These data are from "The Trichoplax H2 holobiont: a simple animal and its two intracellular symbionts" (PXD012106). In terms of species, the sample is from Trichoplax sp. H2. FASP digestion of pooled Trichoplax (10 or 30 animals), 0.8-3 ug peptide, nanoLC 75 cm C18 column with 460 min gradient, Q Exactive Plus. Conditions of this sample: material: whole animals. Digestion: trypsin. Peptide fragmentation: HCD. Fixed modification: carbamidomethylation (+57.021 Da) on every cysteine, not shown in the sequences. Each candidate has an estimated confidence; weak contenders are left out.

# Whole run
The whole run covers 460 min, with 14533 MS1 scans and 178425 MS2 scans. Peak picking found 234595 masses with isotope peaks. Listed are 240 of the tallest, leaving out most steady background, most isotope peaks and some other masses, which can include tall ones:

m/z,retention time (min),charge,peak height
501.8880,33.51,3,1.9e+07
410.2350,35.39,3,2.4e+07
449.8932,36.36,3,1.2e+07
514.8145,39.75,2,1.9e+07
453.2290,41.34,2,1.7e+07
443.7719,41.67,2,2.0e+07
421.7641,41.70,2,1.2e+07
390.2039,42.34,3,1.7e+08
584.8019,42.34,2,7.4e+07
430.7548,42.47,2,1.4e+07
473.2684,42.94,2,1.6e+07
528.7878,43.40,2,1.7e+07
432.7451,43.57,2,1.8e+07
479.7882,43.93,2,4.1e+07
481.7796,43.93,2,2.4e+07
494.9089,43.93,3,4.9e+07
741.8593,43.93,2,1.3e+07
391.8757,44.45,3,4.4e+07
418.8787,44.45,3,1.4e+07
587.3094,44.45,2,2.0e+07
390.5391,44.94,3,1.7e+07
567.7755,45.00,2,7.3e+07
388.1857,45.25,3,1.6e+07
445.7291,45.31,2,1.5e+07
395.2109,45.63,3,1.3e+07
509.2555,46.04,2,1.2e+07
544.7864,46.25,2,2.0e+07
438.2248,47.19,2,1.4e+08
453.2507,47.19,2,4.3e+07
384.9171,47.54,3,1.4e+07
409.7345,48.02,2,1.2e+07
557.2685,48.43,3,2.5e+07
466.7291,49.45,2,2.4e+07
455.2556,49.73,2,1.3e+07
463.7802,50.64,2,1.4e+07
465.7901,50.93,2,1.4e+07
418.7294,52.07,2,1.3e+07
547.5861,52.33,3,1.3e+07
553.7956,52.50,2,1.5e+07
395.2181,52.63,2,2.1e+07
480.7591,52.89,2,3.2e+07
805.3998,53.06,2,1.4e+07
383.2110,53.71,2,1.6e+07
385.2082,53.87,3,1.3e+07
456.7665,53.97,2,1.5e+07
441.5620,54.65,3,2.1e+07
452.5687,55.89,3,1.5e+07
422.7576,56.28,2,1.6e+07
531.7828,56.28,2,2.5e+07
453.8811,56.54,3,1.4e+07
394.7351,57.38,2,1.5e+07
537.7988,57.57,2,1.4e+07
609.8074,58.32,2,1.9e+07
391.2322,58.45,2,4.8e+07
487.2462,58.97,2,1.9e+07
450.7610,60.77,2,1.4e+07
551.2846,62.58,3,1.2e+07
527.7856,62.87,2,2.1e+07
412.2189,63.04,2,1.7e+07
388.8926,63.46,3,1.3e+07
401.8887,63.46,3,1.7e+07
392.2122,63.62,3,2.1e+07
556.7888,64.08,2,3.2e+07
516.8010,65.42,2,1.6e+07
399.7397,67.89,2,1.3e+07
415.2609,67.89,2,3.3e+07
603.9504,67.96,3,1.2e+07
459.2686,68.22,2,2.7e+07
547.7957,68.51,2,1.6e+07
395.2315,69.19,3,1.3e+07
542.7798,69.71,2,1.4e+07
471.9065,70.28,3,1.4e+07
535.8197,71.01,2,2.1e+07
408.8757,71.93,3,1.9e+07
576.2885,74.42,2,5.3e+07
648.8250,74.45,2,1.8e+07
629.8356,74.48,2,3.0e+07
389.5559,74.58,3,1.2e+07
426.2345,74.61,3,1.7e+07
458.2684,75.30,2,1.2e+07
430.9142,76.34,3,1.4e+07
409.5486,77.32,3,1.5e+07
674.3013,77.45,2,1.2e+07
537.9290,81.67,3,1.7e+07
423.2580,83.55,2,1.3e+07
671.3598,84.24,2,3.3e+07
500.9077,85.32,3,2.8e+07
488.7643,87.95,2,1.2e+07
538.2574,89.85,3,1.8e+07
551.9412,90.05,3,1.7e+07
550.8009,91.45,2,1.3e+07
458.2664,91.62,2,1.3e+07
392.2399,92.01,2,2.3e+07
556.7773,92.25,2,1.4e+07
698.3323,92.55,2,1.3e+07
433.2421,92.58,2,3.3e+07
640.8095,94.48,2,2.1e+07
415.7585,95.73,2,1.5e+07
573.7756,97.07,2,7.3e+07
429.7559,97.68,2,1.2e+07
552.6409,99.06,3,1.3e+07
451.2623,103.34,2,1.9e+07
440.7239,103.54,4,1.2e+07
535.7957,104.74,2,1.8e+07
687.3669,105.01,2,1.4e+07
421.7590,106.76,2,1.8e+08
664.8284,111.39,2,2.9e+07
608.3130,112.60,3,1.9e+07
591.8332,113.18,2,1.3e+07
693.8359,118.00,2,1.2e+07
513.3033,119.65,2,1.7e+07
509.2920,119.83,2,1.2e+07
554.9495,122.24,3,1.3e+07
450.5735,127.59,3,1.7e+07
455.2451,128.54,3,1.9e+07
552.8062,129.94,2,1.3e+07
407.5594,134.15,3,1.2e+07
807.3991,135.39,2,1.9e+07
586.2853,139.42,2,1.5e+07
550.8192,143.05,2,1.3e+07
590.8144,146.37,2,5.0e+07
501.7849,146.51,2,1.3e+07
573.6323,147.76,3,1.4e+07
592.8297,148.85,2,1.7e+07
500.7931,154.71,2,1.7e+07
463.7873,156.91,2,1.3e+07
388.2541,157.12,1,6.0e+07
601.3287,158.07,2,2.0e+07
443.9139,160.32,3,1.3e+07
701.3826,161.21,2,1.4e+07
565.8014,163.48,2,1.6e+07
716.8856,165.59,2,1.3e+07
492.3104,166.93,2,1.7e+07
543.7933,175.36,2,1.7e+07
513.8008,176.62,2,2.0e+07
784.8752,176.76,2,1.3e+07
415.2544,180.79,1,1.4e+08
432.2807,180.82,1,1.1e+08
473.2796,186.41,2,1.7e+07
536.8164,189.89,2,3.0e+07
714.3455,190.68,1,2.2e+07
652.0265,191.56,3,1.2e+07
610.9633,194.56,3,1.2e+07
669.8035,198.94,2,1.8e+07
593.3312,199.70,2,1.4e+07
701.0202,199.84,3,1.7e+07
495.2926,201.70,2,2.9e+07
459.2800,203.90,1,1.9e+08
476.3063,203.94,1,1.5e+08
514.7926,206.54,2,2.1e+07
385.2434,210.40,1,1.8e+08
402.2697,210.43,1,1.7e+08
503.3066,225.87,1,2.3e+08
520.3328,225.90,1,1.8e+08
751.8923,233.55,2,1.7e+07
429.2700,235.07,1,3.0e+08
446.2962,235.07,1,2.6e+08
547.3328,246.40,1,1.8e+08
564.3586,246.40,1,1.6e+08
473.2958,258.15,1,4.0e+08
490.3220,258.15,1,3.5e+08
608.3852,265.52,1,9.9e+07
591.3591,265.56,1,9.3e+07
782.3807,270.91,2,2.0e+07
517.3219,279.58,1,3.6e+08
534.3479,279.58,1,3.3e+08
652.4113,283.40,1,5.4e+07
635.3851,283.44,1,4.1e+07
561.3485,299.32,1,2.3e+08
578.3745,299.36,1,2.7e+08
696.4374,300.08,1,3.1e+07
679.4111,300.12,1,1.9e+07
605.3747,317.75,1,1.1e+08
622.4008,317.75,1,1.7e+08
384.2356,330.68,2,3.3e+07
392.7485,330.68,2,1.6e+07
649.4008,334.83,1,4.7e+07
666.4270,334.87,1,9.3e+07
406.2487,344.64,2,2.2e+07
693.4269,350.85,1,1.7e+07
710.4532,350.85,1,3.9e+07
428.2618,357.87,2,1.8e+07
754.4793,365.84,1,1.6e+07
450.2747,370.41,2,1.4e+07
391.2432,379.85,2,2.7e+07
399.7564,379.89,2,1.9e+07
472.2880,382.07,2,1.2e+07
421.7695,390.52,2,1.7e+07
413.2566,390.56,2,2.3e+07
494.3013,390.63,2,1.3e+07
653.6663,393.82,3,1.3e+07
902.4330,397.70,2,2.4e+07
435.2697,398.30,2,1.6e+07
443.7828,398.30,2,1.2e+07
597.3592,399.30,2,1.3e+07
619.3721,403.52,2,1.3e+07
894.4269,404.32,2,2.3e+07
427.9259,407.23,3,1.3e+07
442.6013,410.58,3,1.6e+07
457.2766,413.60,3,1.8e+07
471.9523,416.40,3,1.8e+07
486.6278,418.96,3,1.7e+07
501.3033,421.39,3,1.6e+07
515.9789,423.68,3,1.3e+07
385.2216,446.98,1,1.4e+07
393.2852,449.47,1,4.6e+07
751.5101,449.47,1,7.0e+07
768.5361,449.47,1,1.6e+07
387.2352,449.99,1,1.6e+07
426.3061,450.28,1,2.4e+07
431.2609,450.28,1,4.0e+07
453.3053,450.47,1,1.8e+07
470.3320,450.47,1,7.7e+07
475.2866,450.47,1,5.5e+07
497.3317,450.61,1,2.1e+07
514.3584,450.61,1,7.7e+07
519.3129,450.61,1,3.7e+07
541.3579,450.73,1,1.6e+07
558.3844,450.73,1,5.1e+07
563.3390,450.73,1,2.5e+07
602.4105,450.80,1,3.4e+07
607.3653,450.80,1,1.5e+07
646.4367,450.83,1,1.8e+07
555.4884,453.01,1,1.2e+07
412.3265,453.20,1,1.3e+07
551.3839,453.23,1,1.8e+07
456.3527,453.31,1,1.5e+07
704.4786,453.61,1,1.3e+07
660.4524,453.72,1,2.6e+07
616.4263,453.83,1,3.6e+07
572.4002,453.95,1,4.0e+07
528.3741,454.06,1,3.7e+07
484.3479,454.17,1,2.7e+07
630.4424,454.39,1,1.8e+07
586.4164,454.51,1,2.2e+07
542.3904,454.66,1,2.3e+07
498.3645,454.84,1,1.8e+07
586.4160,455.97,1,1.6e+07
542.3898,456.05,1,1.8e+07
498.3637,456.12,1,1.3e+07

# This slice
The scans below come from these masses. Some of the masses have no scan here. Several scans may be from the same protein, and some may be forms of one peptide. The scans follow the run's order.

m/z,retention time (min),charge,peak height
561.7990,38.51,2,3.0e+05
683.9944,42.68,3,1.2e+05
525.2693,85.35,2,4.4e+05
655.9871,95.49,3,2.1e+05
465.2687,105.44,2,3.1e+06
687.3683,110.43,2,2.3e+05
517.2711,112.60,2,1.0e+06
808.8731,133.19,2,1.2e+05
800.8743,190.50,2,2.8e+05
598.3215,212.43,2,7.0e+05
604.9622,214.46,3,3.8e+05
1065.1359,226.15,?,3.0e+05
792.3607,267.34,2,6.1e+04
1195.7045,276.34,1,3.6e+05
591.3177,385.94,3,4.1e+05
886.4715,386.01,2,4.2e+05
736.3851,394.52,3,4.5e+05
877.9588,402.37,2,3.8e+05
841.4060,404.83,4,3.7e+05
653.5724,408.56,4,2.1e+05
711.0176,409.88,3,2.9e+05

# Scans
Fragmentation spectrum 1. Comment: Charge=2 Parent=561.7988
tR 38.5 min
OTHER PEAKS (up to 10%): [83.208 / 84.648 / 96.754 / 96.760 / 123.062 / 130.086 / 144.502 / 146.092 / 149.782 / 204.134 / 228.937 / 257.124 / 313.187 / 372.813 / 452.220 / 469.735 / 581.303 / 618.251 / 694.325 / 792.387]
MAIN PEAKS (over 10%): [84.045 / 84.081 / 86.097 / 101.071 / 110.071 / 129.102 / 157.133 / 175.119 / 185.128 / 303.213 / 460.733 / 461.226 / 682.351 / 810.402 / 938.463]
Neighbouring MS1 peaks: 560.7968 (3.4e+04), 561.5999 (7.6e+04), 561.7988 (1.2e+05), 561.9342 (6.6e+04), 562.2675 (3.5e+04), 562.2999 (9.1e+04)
Labelled peaks:
mz,ion
175.119,y1 +R
303.213,y2 +K
581.303,y4 +YD
682.351,y5 +T
810.402,y6 +Q
938.463,y7 +Q
469.735,y7++
185.128,b2 +AI
313.187,b3 +Q
460.733,y7-H2O++
461.226,y7-NH3++
157.133,a2
257.124,internal QQ
84.045,Q-NH3 immonium
84.081,K-NH3 immonium
86.097,L/I immonium
101.071,Q immonium
Rank 1: AIQQTYDKR - 0.99

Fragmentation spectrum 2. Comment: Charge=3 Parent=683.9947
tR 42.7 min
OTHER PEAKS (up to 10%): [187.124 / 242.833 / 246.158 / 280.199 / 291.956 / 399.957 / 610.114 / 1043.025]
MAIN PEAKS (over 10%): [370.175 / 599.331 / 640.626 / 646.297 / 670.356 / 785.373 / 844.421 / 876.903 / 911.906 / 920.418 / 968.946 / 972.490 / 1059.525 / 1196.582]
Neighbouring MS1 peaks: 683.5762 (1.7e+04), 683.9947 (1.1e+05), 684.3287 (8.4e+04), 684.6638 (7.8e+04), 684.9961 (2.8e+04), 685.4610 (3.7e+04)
Labelled peaks:
mz,ion
246.158,y2 +AR
599.331,y5 +PQQ
670.356,y6 +A
844.421,y8 +SS
972.490,y9 +Q
1059.525,y10 +S
1196.582,y11 +H
876.903,y16++
920.418,y17++ +S
968.946,y18++ +P
646.297,y18+++
911.906,y17-NH3++
370.175,internal PSNA
Rank 1: LPSNADQQHSQSSAPQQAR - 0.99

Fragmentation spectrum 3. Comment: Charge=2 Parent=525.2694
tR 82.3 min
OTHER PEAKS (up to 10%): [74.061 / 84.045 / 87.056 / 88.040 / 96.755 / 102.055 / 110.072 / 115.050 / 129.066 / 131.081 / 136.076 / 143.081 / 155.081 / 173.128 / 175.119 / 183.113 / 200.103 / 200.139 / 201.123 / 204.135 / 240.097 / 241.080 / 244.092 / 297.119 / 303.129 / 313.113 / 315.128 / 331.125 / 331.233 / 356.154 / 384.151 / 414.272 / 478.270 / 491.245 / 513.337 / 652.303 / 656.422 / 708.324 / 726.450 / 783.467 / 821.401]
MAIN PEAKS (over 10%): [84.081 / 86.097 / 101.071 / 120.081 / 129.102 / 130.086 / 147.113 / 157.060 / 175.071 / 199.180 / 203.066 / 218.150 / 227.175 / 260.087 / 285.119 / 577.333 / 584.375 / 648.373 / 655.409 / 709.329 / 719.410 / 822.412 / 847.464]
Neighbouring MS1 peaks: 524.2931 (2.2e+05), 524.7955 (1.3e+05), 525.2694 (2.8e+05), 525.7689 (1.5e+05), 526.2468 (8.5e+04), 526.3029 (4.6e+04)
Labelled peaks:
mz,ion
147.113,y1 +K
218.150,y2 +A
331.233,y3 +L
478.270,y4 +M[+15.9949]
577.333,y5 +V
648.373,y6 +A
719.410,y7 +A
847.464,y9 +GA
203.066,b2 +SD
260.087,b3 +G
331.125,b4 +A
129.102,y1-H2O
130.086,y1-NH3
200.139,y2-H2O
201.123,y2-NH3
414.272,y4-CH4SO
513.337,y5-CH4SO
584.375,y6-CH4SO
655.409,y7-CH4SO
726.450,y8-CH4SO
783.467,y9-CH4SO
313.113,b4-H2O
384.151,b5-H2O
175.071,a2
303.129,a4
101.071,internal GA-CO
129.066,internal GA
143.081,internal AA
200.103,internal GAA
244.092,internal DGA
315.128,internal DGAA
84.081,K-NH3 immonium
86.097,L/I immonium
88.040,D immonium
Rank 1: SDGAAAVM[+15.9949]LAK - 0.99

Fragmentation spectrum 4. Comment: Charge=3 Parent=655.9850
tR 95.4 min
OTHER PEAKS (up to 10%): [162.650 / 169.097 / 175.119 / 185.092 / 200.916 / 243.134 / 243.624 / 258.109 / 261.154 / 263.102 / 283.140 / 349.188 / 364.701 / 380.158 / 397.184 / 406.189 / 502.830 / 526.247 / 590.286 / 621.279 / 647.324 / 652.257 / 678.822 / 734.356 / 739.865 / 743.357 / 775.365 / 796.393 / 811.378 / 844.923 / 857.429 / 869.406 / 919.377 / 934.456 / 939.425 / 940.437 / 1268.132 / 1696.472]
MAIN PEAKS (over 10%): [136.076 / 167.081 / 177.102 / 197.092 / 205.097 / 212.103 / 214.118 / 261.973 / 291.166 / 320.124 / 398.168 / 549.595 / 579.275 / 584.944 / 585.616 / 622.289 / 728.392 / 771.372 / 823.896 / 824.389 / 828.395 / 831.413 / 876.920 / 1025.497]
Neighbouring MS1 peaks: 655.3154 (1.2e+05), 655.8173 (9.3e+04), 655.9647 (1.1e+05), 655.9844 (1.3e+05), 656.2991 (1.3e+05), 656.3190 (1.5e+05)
Labelled peaks:
mz,ion
175.119,y1 +R
621.279,y6
734.356,y7 +L
831.413,y8 +P
1025.497,y10 +GH
622.289,y12++ +AM[+15.9949]
771.372,y16++
828.395,y17++ +N
876.920,y18++ +P
584.944,y18+++
214.118,b2 +VN
590.286,y12-CH4SO++
796.393,y17-CH4SO++
844.923,y18-CH4SO++
197.092,b2-NH3
397.184,internal PNGGA
Rank 1: VNPNGGAIAM[+15.9949]GHPLGCTGAR - 0.99

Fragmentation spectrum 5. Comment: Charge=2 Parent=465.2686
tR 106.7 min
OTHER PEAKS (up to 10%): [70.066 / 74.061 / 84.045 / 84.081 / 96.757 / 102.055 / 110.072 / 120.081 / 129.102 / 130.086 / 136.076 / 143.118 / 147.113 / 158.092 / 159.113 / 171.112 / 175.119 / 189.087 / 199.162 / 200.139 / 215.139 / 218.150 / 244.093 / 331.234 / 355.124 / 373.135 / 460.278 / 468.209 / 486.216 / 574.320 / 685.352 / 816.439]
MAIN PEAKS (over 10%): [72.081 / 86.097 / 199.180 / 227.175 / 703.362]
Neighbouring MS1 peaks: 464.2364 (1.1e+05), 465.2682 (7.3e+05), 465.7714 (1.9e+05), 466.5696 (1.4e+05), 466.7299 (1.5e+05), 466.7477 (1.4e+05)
Labelled peaks:
mz,ion
147.113,y1 +K
218.150,y2 +A
331.234,y3 +L
460.278,y4 +E
574.320,y5 +N
703.362,y6 +E
816.439,y7 +L
227.175,b2 +LL
129.102,y1-H2O
130.086,y1-NH3
200.139,y2-H2O
685.352,y6-H2O
199.180,a2
244.093,internal EN
355.124,internal ENE-H2O
373.135,internal ENE
486.216,internal LENE
84.045,E-H2O immonium
84.081,K-NH3 immonium
86.097,L/I immonium
102.055,E immonium
Rank 1: LLENELAK - 0.99

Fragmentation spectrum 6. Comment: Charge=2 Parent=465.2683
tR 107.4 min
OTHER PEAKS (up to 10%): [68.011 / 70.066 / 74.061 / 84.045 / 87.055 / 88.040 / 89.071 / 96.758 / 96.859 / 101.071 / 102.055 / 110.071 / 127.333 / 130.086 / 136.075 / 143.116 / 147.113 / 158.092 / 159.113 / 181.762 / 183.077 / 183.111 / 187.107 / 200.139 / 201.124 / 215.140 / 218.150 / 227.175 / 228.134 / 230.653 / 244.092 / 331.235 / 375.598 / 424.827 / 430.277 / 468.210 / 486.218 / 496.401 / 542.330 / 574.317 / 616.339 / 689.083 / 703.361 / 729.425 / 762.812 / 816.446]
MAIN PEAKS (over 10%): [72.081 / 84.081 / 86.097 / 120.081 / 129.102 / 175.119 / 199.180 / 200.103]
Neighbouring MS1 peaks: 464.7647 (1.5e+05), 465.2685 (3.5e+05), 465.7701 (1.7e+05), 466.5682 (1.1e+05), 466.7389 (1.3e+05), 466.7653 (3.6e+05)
Same precursor as scan 5. Recurring here: that scan's b2, y1, y2, y3, y5, y6 and y7.
Labelled peaks:
mz,ion
147.113,y1 +K
218.150,y2 +A
331.235,y3 +L
574.317,y5 +NE
703.361,y6 +E
816.446,y7 +L
227.175,b2 +LL
129.102,y1-H2O
130.086,y1-NH3
200.139,y2-H2O
201.124,y2-NH3
199.180,a2
244.092,internal EN
486.218,internal LENE
84.045,E-H2O immonium
84.081,K-NH3 immonium
86.097,L/I immonium
87.055,N immonium
102.055,E immonium
Rank 1: LLENELAK - 0.99

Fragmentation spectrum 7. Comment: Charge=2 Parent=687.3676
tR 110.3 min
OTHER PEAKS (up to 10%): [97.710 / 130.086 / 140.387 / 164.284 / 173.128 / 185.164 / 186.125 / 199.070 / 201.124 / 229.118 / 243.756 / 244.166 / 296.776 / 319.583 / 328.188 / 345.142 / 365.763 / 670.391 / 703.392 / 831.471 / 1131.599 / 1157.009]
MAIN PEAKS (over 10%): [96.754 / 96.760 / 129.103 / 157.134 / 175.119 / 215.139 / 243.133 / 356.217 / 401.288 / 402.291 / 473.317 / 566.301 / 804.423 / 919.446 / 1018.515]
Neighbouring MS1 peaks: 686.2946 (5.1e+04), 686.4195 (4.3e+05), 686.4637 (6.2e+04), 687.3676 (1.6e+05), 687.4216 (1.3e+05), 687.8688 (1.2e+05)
Labelled peaks:
mz,ion
473.317,y4
804.423,y7 +TDD
919.446,y8 +D
1018.515,y9 +V
1131.599,y10 +L
566.301,y10++
243.133,b2 +EI
356.217,b3 +L
129.103,y1-H2O
130.086,y1-NH3
215.139,a2
328.188,internal LVD
Rank 1: EILVDTDDGIRK - 0.90

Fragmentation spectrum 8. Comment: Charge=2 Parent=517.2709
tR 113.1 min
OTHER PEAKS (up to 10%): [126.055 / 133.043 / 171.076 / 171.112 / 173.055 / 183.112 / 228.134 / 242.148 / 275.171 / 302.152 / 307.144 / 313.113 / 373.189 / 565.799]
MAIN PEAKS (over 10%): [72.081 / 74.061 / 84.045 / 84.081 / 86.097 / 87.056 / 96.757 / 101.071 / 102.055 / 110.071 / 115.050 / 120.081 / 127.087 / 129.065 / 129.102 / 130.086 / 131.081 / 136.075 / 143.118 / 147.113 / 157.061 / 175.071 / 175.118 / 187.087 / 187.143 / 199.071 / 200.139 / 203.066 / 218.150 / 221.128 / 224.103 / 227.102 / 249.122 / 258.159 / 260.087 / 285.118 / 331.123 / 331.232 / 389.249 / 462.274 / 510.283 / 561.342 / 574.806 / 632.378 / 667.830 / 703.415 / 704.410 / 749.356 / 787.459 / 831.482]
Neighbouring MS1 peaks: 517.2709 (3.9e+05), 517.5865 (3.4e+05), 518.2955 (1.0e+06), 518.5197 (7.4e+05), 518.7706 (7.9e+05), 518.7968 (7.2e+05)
Relative to scan 3, the neutral mass is about 16.00 Da lighter. Recurring here: scan 3's b2, b3, b4, y1, y2 and y3. Shifted by that mass: that scan's y4 to 462.274, y5 to 561.342, y6 to 632.378, y7 to 703.415, y9 to 831.482.
Labelled peaks:
mz,ion
147.113,y1 +K
218.150,y2 +A
331.232,y3 +L
462.274,y4 +M
561.342,y5 +V
632.378,y6 +A
703.415,y7 +A
831.482,y9 +GA
203.066,b2 +SD
260.087,b3 +G
331.123,b4 +A
129.102,y1-H2O
130.086,y1-NH3
200.139,y2-H2O
313.113,b4-H2O
175.071,a2
101.071,internal GA-CO
129.065,internal GA
143.118,internal AV-CO
171.112,internal AV
173.055,internal DG
242.148,internal AAV
302.152,internal AVM
373.189,internal AAVM
72.081,V immonium
84.081,K-NH3 immonium
86.097,L/I immonium
Rank 1: SDGAAAVMLAK - 0.99

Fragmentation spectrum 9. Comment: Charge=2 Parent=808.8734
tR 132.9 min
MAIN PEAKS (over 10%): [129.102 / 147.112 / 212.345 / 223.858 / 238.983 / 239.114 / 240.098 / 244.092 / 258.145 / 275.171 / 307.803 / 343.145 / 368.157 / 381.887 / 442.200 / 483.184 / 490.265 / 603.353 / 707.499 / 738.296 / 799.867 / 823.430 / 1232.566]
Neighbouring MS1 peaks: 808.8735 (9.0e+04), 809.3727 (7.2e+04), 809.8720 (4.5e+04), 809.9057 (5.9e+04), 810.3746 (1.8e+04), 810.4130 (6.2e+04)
Labelled peaks:
mz,ion
147.112,y1 +K
275.171,y2 +Q
490.265,y4 +SQ
603.353,y5 +L
823.430,y7 +GY
1232.566,y10 +DFM[+15.9949]
129.102,y1-H2O
258.145,y2-NH3
239.114,b2-H2O
240.098,b2-NH3
368.157,b3-NH3
483.184,b4-NH3
799.867,prec-H2O++
244.092,internal QD
Rank 1: QQQDFM[+15.9949]GYLSQQK - 0.99

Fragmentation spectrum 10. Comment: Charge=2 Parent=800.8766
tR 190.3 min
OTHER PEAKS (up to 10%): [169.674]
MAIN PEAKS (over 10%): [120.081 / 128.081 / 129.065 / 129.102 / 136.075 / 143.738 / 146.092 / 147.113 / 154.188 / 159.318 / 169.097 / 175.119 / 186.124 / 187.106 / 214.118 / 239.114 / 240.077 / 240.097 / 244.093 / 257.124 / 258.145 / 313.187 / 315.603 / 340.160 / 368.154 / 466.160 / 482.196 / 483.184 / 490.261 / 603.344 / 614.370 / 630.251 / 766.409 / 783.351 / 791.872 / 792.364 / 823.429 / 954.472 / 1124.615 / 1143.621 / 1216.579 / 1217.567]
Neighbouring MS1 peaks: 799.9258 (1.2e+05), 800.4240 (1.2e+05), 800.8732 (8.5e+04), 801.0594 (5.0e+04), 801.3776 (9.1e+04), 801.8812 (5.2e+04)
Against scan 9, the neutral mass is about 15.99 Da lighter. The peaks in common include that scan's y1, y4, y5 and y7.
Labelled peaks:
mz,ion
147.113,y1 +K
490.261,y4 +SQQ
603.344,y5 +L
766.409,y6 +Y
823.429,y7 +G
954.472,y8 +M
257.124,b2 +QQ
129.102,y1-H2O
258.145,y2-NH3
239.114,b2-H2O
240.097,b2-NH3
368.154,b3-NH3
482.196,b4-H2O
483.184,b4-NH3
630.251,b5-NH3
791.872,prec-H2O++
792.364,prec-NH3++
244.093,internal QD
120.081,F immonium
136.075,Y immonium
Rank 1: QQQDFMGYLSQQK - 0.99

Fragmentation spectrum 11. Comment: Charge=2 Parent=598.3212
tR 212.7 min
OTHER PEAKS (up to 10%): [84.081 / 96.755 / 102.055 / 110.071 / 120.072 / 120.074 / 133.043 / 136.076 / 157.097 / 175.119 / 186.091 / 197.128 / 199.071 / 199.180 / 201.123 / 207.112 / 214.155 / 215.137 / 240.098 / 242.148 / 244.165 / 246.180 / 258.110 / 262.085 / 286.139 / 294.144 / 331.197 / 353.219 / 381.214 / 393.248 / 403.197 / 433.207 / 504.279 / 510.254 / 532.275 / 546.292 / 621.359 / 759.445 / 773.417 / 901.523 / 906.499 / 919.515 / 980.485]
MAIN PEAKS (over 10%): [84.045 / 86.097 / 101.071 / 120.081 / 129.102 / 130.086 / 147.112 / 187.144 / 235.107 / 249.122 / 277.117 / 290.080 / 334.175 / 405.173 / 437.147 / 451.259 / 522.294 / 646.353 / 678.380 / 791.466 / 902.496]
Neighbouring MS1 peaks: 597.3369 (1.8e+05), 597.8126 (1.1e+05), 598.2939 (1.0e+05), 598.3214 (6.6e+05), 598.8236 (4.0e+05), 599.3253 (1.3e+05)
Labelled peaks:
mz,ion
147.112,y1 +K
246.180,y2 +V
393.248,y3 +F
522.294,y4 +E
621.359,y5 +V
678.380,y6 +G
791.466,y7 +L
919.515,y8 +Q
277.117,b2 +FE
405.173,b3 +Q
129.102,y1-H2O
130.086,y1-NH3
504.279,y4-H2O
902.496,y8-NH3
451.259,y8-H2O++
249.122,a2
157.097,internal GV
214.155,internal QL-CO
240.098,internal EQ-H2O
242.148,internal QL
258.110,internal EQ
286.139,internal GVE
433.207,internal GVEF
84.045,E-H2O immonium
84.081,K-NH3 immonium
86.097,L/I immonium
101.071,Q immonium
102.055,E immonium
120.081,F immonium
Rank 1: FEQLGVEFVK - 0.99

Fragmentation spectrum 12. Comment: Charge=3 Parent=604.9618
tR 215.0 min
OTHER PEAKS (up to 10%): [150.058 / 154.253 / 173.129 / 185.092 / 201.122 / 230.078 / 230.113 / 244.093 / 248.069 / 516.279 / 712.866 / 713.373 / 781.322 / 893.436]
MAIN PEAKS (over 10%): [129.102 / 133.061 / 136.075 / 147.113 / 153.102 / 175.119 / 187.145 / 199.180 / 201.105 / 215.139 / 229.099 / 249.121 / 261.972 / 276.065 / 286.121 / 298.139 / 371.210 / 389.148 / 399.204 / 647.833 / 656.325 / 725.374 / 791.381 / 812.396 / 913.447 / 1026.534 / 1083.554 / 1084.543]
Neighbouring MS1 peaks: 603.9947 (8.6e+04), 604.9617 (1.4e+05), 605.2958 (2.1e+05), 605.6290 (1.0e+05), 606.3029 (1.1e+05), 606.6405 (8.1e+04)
Labelled peaks:
mz,ion
175.119,y1 +R
725.374,y6
812.396,y7 +S
913.447,y8 +T
1026.534,y9 +I
1083.554,y10 +G
656.325,y12++ +PM
712.866,y13++ +I
276.065,b2 +DC
389.148,b3 +L
248.069,a2
187.145,internal IT-CO
201.105,internal PM-CO
215.139,internal IT
229.099,internal PM
244.093,internal EN
286.121,internal PMG
399.204,internal IPMG
713.373,y13++ M+1
Rank 1: DCLIPMGITSENVAHR - 0.99

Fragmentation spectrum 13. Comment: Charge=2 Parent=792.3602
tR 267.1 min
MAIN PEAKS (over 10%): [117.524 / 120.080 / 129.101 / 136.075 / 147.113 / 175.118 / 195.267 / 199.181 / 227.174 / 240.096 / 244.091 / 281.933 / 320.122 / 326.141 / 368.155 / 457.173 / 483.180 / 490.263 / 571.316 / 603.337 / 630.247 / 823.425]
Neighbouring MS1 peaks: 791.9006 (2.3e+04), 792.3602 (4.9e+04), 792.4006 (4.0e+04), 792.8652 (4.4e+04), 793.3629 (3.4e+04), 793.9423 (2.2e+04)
Compared with scan 10, this peptide measures about 17.03 Da lighter. The peaks in common include that scan's y1, y4, y5 and y7. Moved by the same mass: that scan's b2 to 240.096.
Labelled peaks:
mz,ion
147.113,y1 +K
490.263,y4 +SQQ
603.337,y5 +L
823.425,y7 +GY
240.096,b2 +[-17.0265]-QQ
368.155,b3 +Q
483.180,b4 +D
630.247,b5 +F
129.101,y1-H2O
244.091,internal QD
120.080,F immonium
136.075,Y immonium
Rank 1: [-17.0265]-QQQDFMGYLSQQK - 0.99

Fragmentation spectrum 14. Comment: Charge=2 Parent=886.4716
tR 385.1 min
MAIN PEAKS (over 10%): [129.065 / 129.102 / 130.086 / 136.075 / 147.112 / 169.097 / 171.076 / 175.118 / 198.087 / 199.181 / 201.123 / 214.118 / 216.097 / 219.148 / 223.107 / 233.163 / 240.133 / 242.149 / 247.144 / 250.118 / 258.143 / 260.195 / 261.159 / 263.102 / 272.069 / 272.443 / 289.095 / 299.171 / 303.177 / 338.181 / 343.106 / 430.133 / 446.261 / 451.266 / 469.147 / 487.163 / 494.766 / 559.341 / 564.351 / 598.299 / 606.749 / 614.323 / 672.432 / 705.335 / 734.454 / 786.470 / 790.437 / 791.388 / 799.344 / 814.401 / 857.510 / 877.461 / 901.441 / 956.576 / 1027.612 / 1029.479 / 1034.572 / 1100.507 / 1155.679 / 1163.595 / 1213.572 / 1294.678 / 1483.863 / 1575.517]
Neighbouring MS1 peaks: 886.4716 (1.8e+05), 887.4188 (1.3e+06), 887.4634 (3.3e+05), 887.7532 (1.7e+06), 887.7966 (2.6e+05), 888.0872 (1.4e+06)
Labelled peaks:
mz,ion
147.112,y1 +K
260.195,y2 +I
446.261,y4 +GE
559.341,y5 +I
672.432,y6 +I
786.470,y7 +N
857.510,y8 +A
956.576,y9 +V
1027.612,y10 +A
1155.679,y11 +Q
1483.863,y15
289.095,b2 +QC
1100.507,b11
129.102,y1-H2O
130.086,y1-NH3
272.069,b2-NH3
343.106,b3-NH3
430.133,b4-NH3
487.163,b5-NH3
799.344,b8-NH3
877.461,prec-H2O++
198.087,internal ASG-H2O
216.097,internal ASG
240.133,internal SGL-H2O
242.149,internal AVA
258.143,internal SGL
299.171,internal GLQ
Rank 1: QCASGLQAVANIIGEIK - 0.99

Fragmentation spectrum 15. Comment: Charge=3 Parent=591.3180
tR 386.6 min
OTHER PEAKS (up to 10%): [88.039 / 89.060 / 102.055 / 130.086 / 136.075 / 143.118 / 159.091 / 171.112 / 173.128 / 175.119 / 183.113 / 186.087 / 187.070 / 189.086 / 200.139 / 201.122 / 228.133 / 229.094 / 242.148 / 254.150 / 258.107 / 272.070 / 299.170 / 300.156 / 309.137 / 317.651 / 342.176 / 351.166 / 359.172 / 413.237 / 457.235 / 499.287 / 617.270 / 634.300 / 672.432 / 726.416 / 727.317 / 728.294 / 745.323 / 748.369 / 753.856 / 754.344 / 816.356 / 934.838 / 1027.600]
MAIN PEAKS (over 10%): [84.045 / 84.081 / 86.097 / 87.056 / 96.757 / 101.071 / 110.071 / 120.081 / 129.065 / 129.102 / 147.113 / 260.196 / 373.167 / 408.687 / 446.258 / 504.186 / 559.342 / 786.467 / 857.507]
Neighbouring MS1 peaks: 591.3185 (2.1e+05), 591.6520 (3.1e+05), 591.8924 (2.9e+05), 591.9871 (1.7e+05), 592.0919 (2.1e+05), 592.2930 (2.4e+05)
Same neutral mass as scan 14, in a different charge state, but 2 min later. The peaks in common include scan 14's y1, y2, y4, y5, y6, y7, y8 and y10.
Labelled peaks:
mz,ion
147.113,y1 +K
260.196,y2 +I
446.258,y4 +GE
559.342,y5 +I
672.432,y6 +I
786.467,y7 +N
857.507,y8 +A
1027.600,y10 +AV
504.186,b5
617.270,b6 +L
745.323,b7 +Q
816.356,b8 +A
129.102,y1-H2O
130.086,y1-NH3
272.070,b2-NH3
727.317,b7-H2O
728.294,b7-NH3
101.071,a1
143.118,internal GL-CO
171.112,internal GL
186.087,internal AN
187.070,internal GE
200.139,internal NI-CO
228.133,internal NI
242.148,internal LQ
299.170,internal GLQ
300.156,internal IGE
413.237,internal IIGE
84.045,E-H2O immonium
84.081,K-NH3 immonium
86.097,L/I immonium
87.056,N immonium
102.055,E immonium
Rank 1: QCASGLQAVANIIGEIK - 0.99

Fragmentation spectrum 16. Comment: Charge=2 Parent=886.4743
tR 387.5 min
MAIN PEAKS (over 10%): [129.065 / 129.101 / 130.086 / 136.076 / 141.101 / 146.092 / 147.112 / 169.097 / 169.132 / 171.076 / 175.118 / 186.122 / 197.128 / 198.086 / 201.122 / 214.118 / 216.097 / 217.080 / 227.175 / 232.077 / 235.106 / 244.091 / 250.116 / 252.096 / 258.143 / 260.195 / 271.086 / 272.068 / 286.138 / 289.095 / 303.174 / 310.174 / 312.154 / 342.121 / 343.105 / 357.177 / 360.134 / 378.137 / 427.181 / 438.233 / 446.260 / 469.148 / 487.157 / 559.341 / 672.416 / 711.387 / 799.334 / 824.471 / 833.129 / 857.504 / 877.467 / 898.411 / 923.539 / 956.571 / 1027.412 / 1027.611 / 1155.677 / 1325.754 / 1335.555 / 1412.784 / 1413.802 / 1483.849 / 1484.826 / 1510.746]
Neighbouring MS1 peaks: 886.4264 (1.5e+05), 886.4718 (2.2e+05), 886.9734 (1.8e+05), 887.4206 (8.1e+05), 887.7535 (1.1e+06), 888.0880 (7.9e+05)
Same neutral mass as scan 15, in a different charge state. Shared peaks include that scan's y1, y2, y4, y5, y6, y8 and y10.
Labelled peaks:
mz,ion
147.112,y1 +K
260.195,y2 +I
446.260,y4 +GE
559.341,y5 +I
672.416,y6 +I
857.504,y8 +AN
956.571,y9 +V
1027.611,y10 +A
1155.677,y11 +Q
1325.754,y13 +GL
1412.784,y14 +S
1483.849,y15 +A
289.095,b2 +QC
360.134,b3 +A
129.101,y1-H2O
130.086,y1-NH3
271.086,b2-H2O
272.068,b2-NH3
342.121,b3-H2O
343.105,b3-NH3
487.157,b5-NH3
799.334,b8-NH3
898.411,b9-NH3
877.467,prec-H2O++
198.086,internal ASG-H2O
216.097,internal ASG
227.175,internal II
258.143,internal SGL
Rank 1: QCASGLQAVANIIGEIK - 0.99

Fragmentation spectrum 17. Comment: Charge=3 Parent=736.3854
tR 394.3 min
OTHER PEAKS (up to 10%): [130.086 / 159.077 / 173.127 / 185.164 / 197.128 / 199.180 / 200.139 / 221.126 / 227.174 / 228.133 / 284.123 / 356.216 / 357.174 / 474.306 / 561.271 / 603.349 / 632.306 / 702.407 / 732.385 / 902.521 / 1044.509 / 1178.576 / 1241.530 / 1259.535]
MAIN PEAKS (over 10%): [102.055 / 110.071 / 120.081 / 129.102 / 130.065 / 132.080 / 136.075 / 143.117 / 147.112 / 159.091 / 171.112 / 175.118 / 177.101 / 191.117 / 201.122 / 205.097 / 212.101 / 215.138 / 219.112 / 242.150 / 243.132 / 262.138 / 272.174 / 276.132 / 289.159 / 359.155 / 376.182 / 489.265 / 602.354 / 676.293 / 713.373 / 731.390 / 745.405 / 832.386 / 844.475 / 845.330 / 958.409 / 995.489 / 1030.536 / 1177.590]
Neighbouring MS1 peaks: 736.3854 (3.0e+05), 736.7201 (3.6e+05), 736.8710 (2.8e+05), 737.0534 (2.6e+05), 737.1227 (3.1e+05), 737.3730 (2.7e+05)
Labelled peaks:
mz,ion
147.112,y1 +K
262.138,y2 +D
376.182,y3 +N
489.265,y4 +L
602.354,y5 +I
731.390,y6 +E
844.475,y7 +I
171.112,b2 +GL
242.150,b3 +A
1177.590,b11
129.102,y1-H2O
130.086,y1-NH3
359.155,y3-NH3
713.373,y6-H2O
143.117,a2
191.117,internal AF-CO
199.180,internal IL-CO
200.139,internal LN-CO
215.138,internal IE-CO
219.112,internal AF
227.174,internal IL
228.133,internal LN
243.132,internal IE
356.216,internal IEI
102.055,E immonium
120.081,F immonium
136.075,Y immonium
159.091,W immonium
Rank 1: GLAFIKDPDGYWIEILNDK - 0.99

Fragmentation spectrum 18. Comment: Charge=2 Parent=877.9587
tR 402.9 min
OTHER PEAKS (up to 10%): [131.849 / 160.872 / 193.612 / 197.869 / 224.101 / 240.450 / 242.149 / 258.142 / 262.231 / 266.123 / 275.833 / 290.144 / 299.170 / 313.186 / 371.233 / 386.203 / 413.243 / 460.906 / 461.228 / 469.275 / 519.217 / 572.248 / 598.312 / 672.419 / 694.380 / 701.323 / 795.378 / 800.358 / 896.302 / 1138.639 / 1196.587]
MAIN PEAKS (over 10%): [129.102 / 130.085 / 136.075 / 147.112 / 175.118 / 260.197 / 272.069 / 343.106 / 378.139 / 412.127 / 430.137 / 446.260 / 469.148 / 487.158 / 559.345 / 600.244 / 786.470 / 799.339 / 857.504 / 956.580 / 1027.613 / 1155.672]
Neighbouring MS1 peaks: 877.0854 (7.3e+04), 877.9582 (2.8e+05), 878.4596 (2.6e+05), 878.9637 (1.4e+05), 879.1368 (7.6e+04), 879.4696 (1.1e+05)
Compared with scan 14, the neutral mass is about 17.03 Da lighter. Shared peaks include that scan's y2, y4, y5, y7, y8, y9, y10 and y11. Shifted by that mass: scan 14's b2 to 272.069.
Labelled peaks:
mz,ion
147.112,y1 +K
260.197,y2 +I
446.260,y4 +GE
559.345,y5 +I
786.470,y7 +NI
857.504,y8 +A
956.580,y9 +V
1027.613,y10 +A
1155.672,y11 +Q
272.069,b2 +[-17.0265]-QC
343.106,b3 +A
430.137,b4 +S
487.158,b5 +G
600.244,b6 +L
799.339,b8 +QA
129.102,y1-H2O
130.085,y1-NH3
371.233,y3-H2O
1138.639,y11-NH3
412.127,b4-H2O
469.148,b5-H2O
572.248,a6
242.149,internal LQ
258.142,internal SGL
299.170,internal GLQ
313.186,internal LQA
386.203,internal SGLQ
Rank 1: [-17.0265]-QCASGLQAVANIIGEIK - 0.99

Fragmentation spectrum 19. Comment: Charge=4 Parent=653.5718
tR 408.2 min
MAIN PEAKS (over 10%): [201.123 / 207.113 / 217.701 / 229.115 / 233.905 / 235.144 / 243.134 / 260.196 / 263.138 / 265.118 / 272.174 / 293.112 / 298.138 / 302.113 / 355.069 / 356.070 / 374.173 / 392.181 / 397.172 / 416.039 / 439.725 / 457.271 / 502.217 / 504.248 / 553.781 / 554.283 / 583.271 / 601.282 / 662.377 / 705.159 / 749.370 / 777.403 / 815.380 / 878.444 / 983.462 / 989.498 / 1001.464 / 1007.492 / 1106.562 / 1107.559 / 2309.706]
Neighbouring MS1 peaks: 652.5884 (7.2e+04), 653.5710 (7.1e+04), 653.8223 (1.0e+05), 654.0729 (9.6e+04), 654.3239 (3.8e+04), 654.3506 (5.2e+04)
Labelled peaks:
mz,ion
260.196,y2 +LK
662.377,y6
777.403,y7 +D
878.444,y8 +T
439.725,y8++
1007.492,y9 +E
504.248,y9++
1106.562,y10 +V
553.781,y10++
749.370,y13++ +EYV
502.217,b5
601.282,b6 +V
815.380,b8 +VD
1001.464,b9 +W
989.498,y9-H2O
583.271,b6-H2O
983.462,b9-H2O
201.123,internal TV
235.144,internal YV-CO
243.134,internal IE
263.138,internal YV
265.118,internal EY-CO
293.112,internal EY
302.113,internal DW
374.173,internal EYV-H2O
392.181,internal EYV
Rank 1: SPTDTVVDWIEYVVETDGAHHLK - 0.99

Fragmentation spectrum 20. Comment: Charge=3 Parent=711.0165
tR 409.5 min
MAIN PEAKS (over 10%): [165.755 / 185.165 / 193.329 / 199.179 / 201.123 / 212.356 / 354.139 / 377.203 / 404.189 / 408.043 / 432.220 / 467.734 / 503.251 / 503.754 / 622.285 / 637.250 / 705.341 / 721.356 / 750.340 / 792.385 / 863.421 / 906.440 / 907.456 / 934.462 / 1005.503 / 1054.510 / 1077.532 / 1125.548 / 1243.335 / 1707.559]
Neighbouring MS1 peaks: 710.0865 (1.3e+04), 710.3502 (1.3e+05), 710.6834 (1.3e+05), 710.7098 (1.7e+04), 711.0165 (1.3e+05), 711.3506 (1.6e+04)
Labelled peaks:
mz,ion
377.203,y3 +ETK
622.285,y5 +MN
721.356,y6 +V
792.385,y7 +A
906.440,y8 +N
354.139,b3 +DTH
637.250,b6 +PAD
750.340,b7 +L
863.421,b8 +L
432.220,b8++
934.462,b9 +A
467.734,b9++
1005.503,b10 +A
503.251,b10++
404.189,internal AAFN
503.754,b10++ M+1
Rank 1: DTHPADLLAAAFNAVMNETK as its M+2 isotope - 0.99

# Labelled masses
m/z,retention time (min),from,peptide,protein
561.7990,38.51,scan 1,AIQQTYDKR,Uncharacterized protein (B3RQB5)
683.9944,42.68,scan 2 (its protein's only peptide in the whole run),LPSNADQQHSQSSAPQQAR,OB domain-containing protein (B3RRX8) (rests on one peptide)
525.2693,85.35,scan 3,SDGAAAVM[+15.9949]LAK,Uncharacterized protein (B3RT97)
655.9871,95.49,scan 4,VNPNGGAIAM[+15.9949]GHPLGCTGAR,Uncharacterized protein (B3RT97)
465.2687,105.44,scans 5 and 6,LLENELAK,Uncharacterized protein (B3RT97)
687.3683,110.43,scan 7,EILVDTDDGIRK,Uncharacterized protein (B3RT97)
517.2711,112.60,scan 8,SDGAAAVMLAK,Uncharacterized protein (B3RT97)
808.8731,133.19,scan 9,QQQDFM[+15.9949]GYLSQQK,Uncharacterized protein (B3RT97)
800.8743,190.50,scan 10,QQQDFMGYLSQQK,Uncharacterized protein (B3RT97)
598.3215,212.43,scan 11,FEQLGVEFVK,lactoylglutathione lyase (B3S0P6)
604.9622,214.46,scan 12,DCLIPMGITSENVAHR,Uncharacterized protein (B3RT97)
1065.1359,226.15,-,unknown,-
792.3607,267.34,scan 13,[-17.0265]-QQQDFMGYLSQQK,Uncharacterized protein (B3RT97)
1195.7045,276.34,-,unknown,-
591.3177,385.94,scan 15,QCASGLQAVANIIGEIK,Uncharacterized protein (B3RT97)
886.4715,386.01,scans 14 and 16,QCASGLQAVANIIGEIK,Uncharacterized protein (B3RT97)
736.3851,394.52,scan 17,GLAFIKDPDGYWIEILNDK,lactoylglutathione lyase (B3S0P6)
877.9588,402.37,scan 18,[-17.0265]-QCASGLQAVANIIGEIK,Uncharacterized protein (B3RT97)
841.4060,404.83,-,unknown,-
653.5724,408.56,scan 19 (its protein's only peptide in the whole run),SPTDTVVDWIEYVVETDGAHHLK,UDP-glucuronosyltransferase (B3RST7) (rests on one peptide)
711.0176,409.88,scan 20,DTHPADLLAAAFNAVMNETK as its M+2 isotope,Uncharacterized protein (B3RT97)

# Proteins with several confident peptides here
- Scans 3, 4, 5, 6, 7, 8, 9, 10, 12, 13, 14, 15, 16, 18 and 20: 8 peptides of Uncharacterized protein (TRIADDRAFT_37427, B3RT97, Trichoplax adhaerens). These scans cover residues 61-80, 125-141, 172-195, 201-213, 243-254, 283-293 and 370-389 of its 433 residues.
- Scans 11 and 17: 2 peptides of lactoylglutathione lyase (TRIADDRAFT_63308, B3S0P6, Trichoplax adhaerens). These scans cover residues 134-143 and 152-170 of its 175 residues.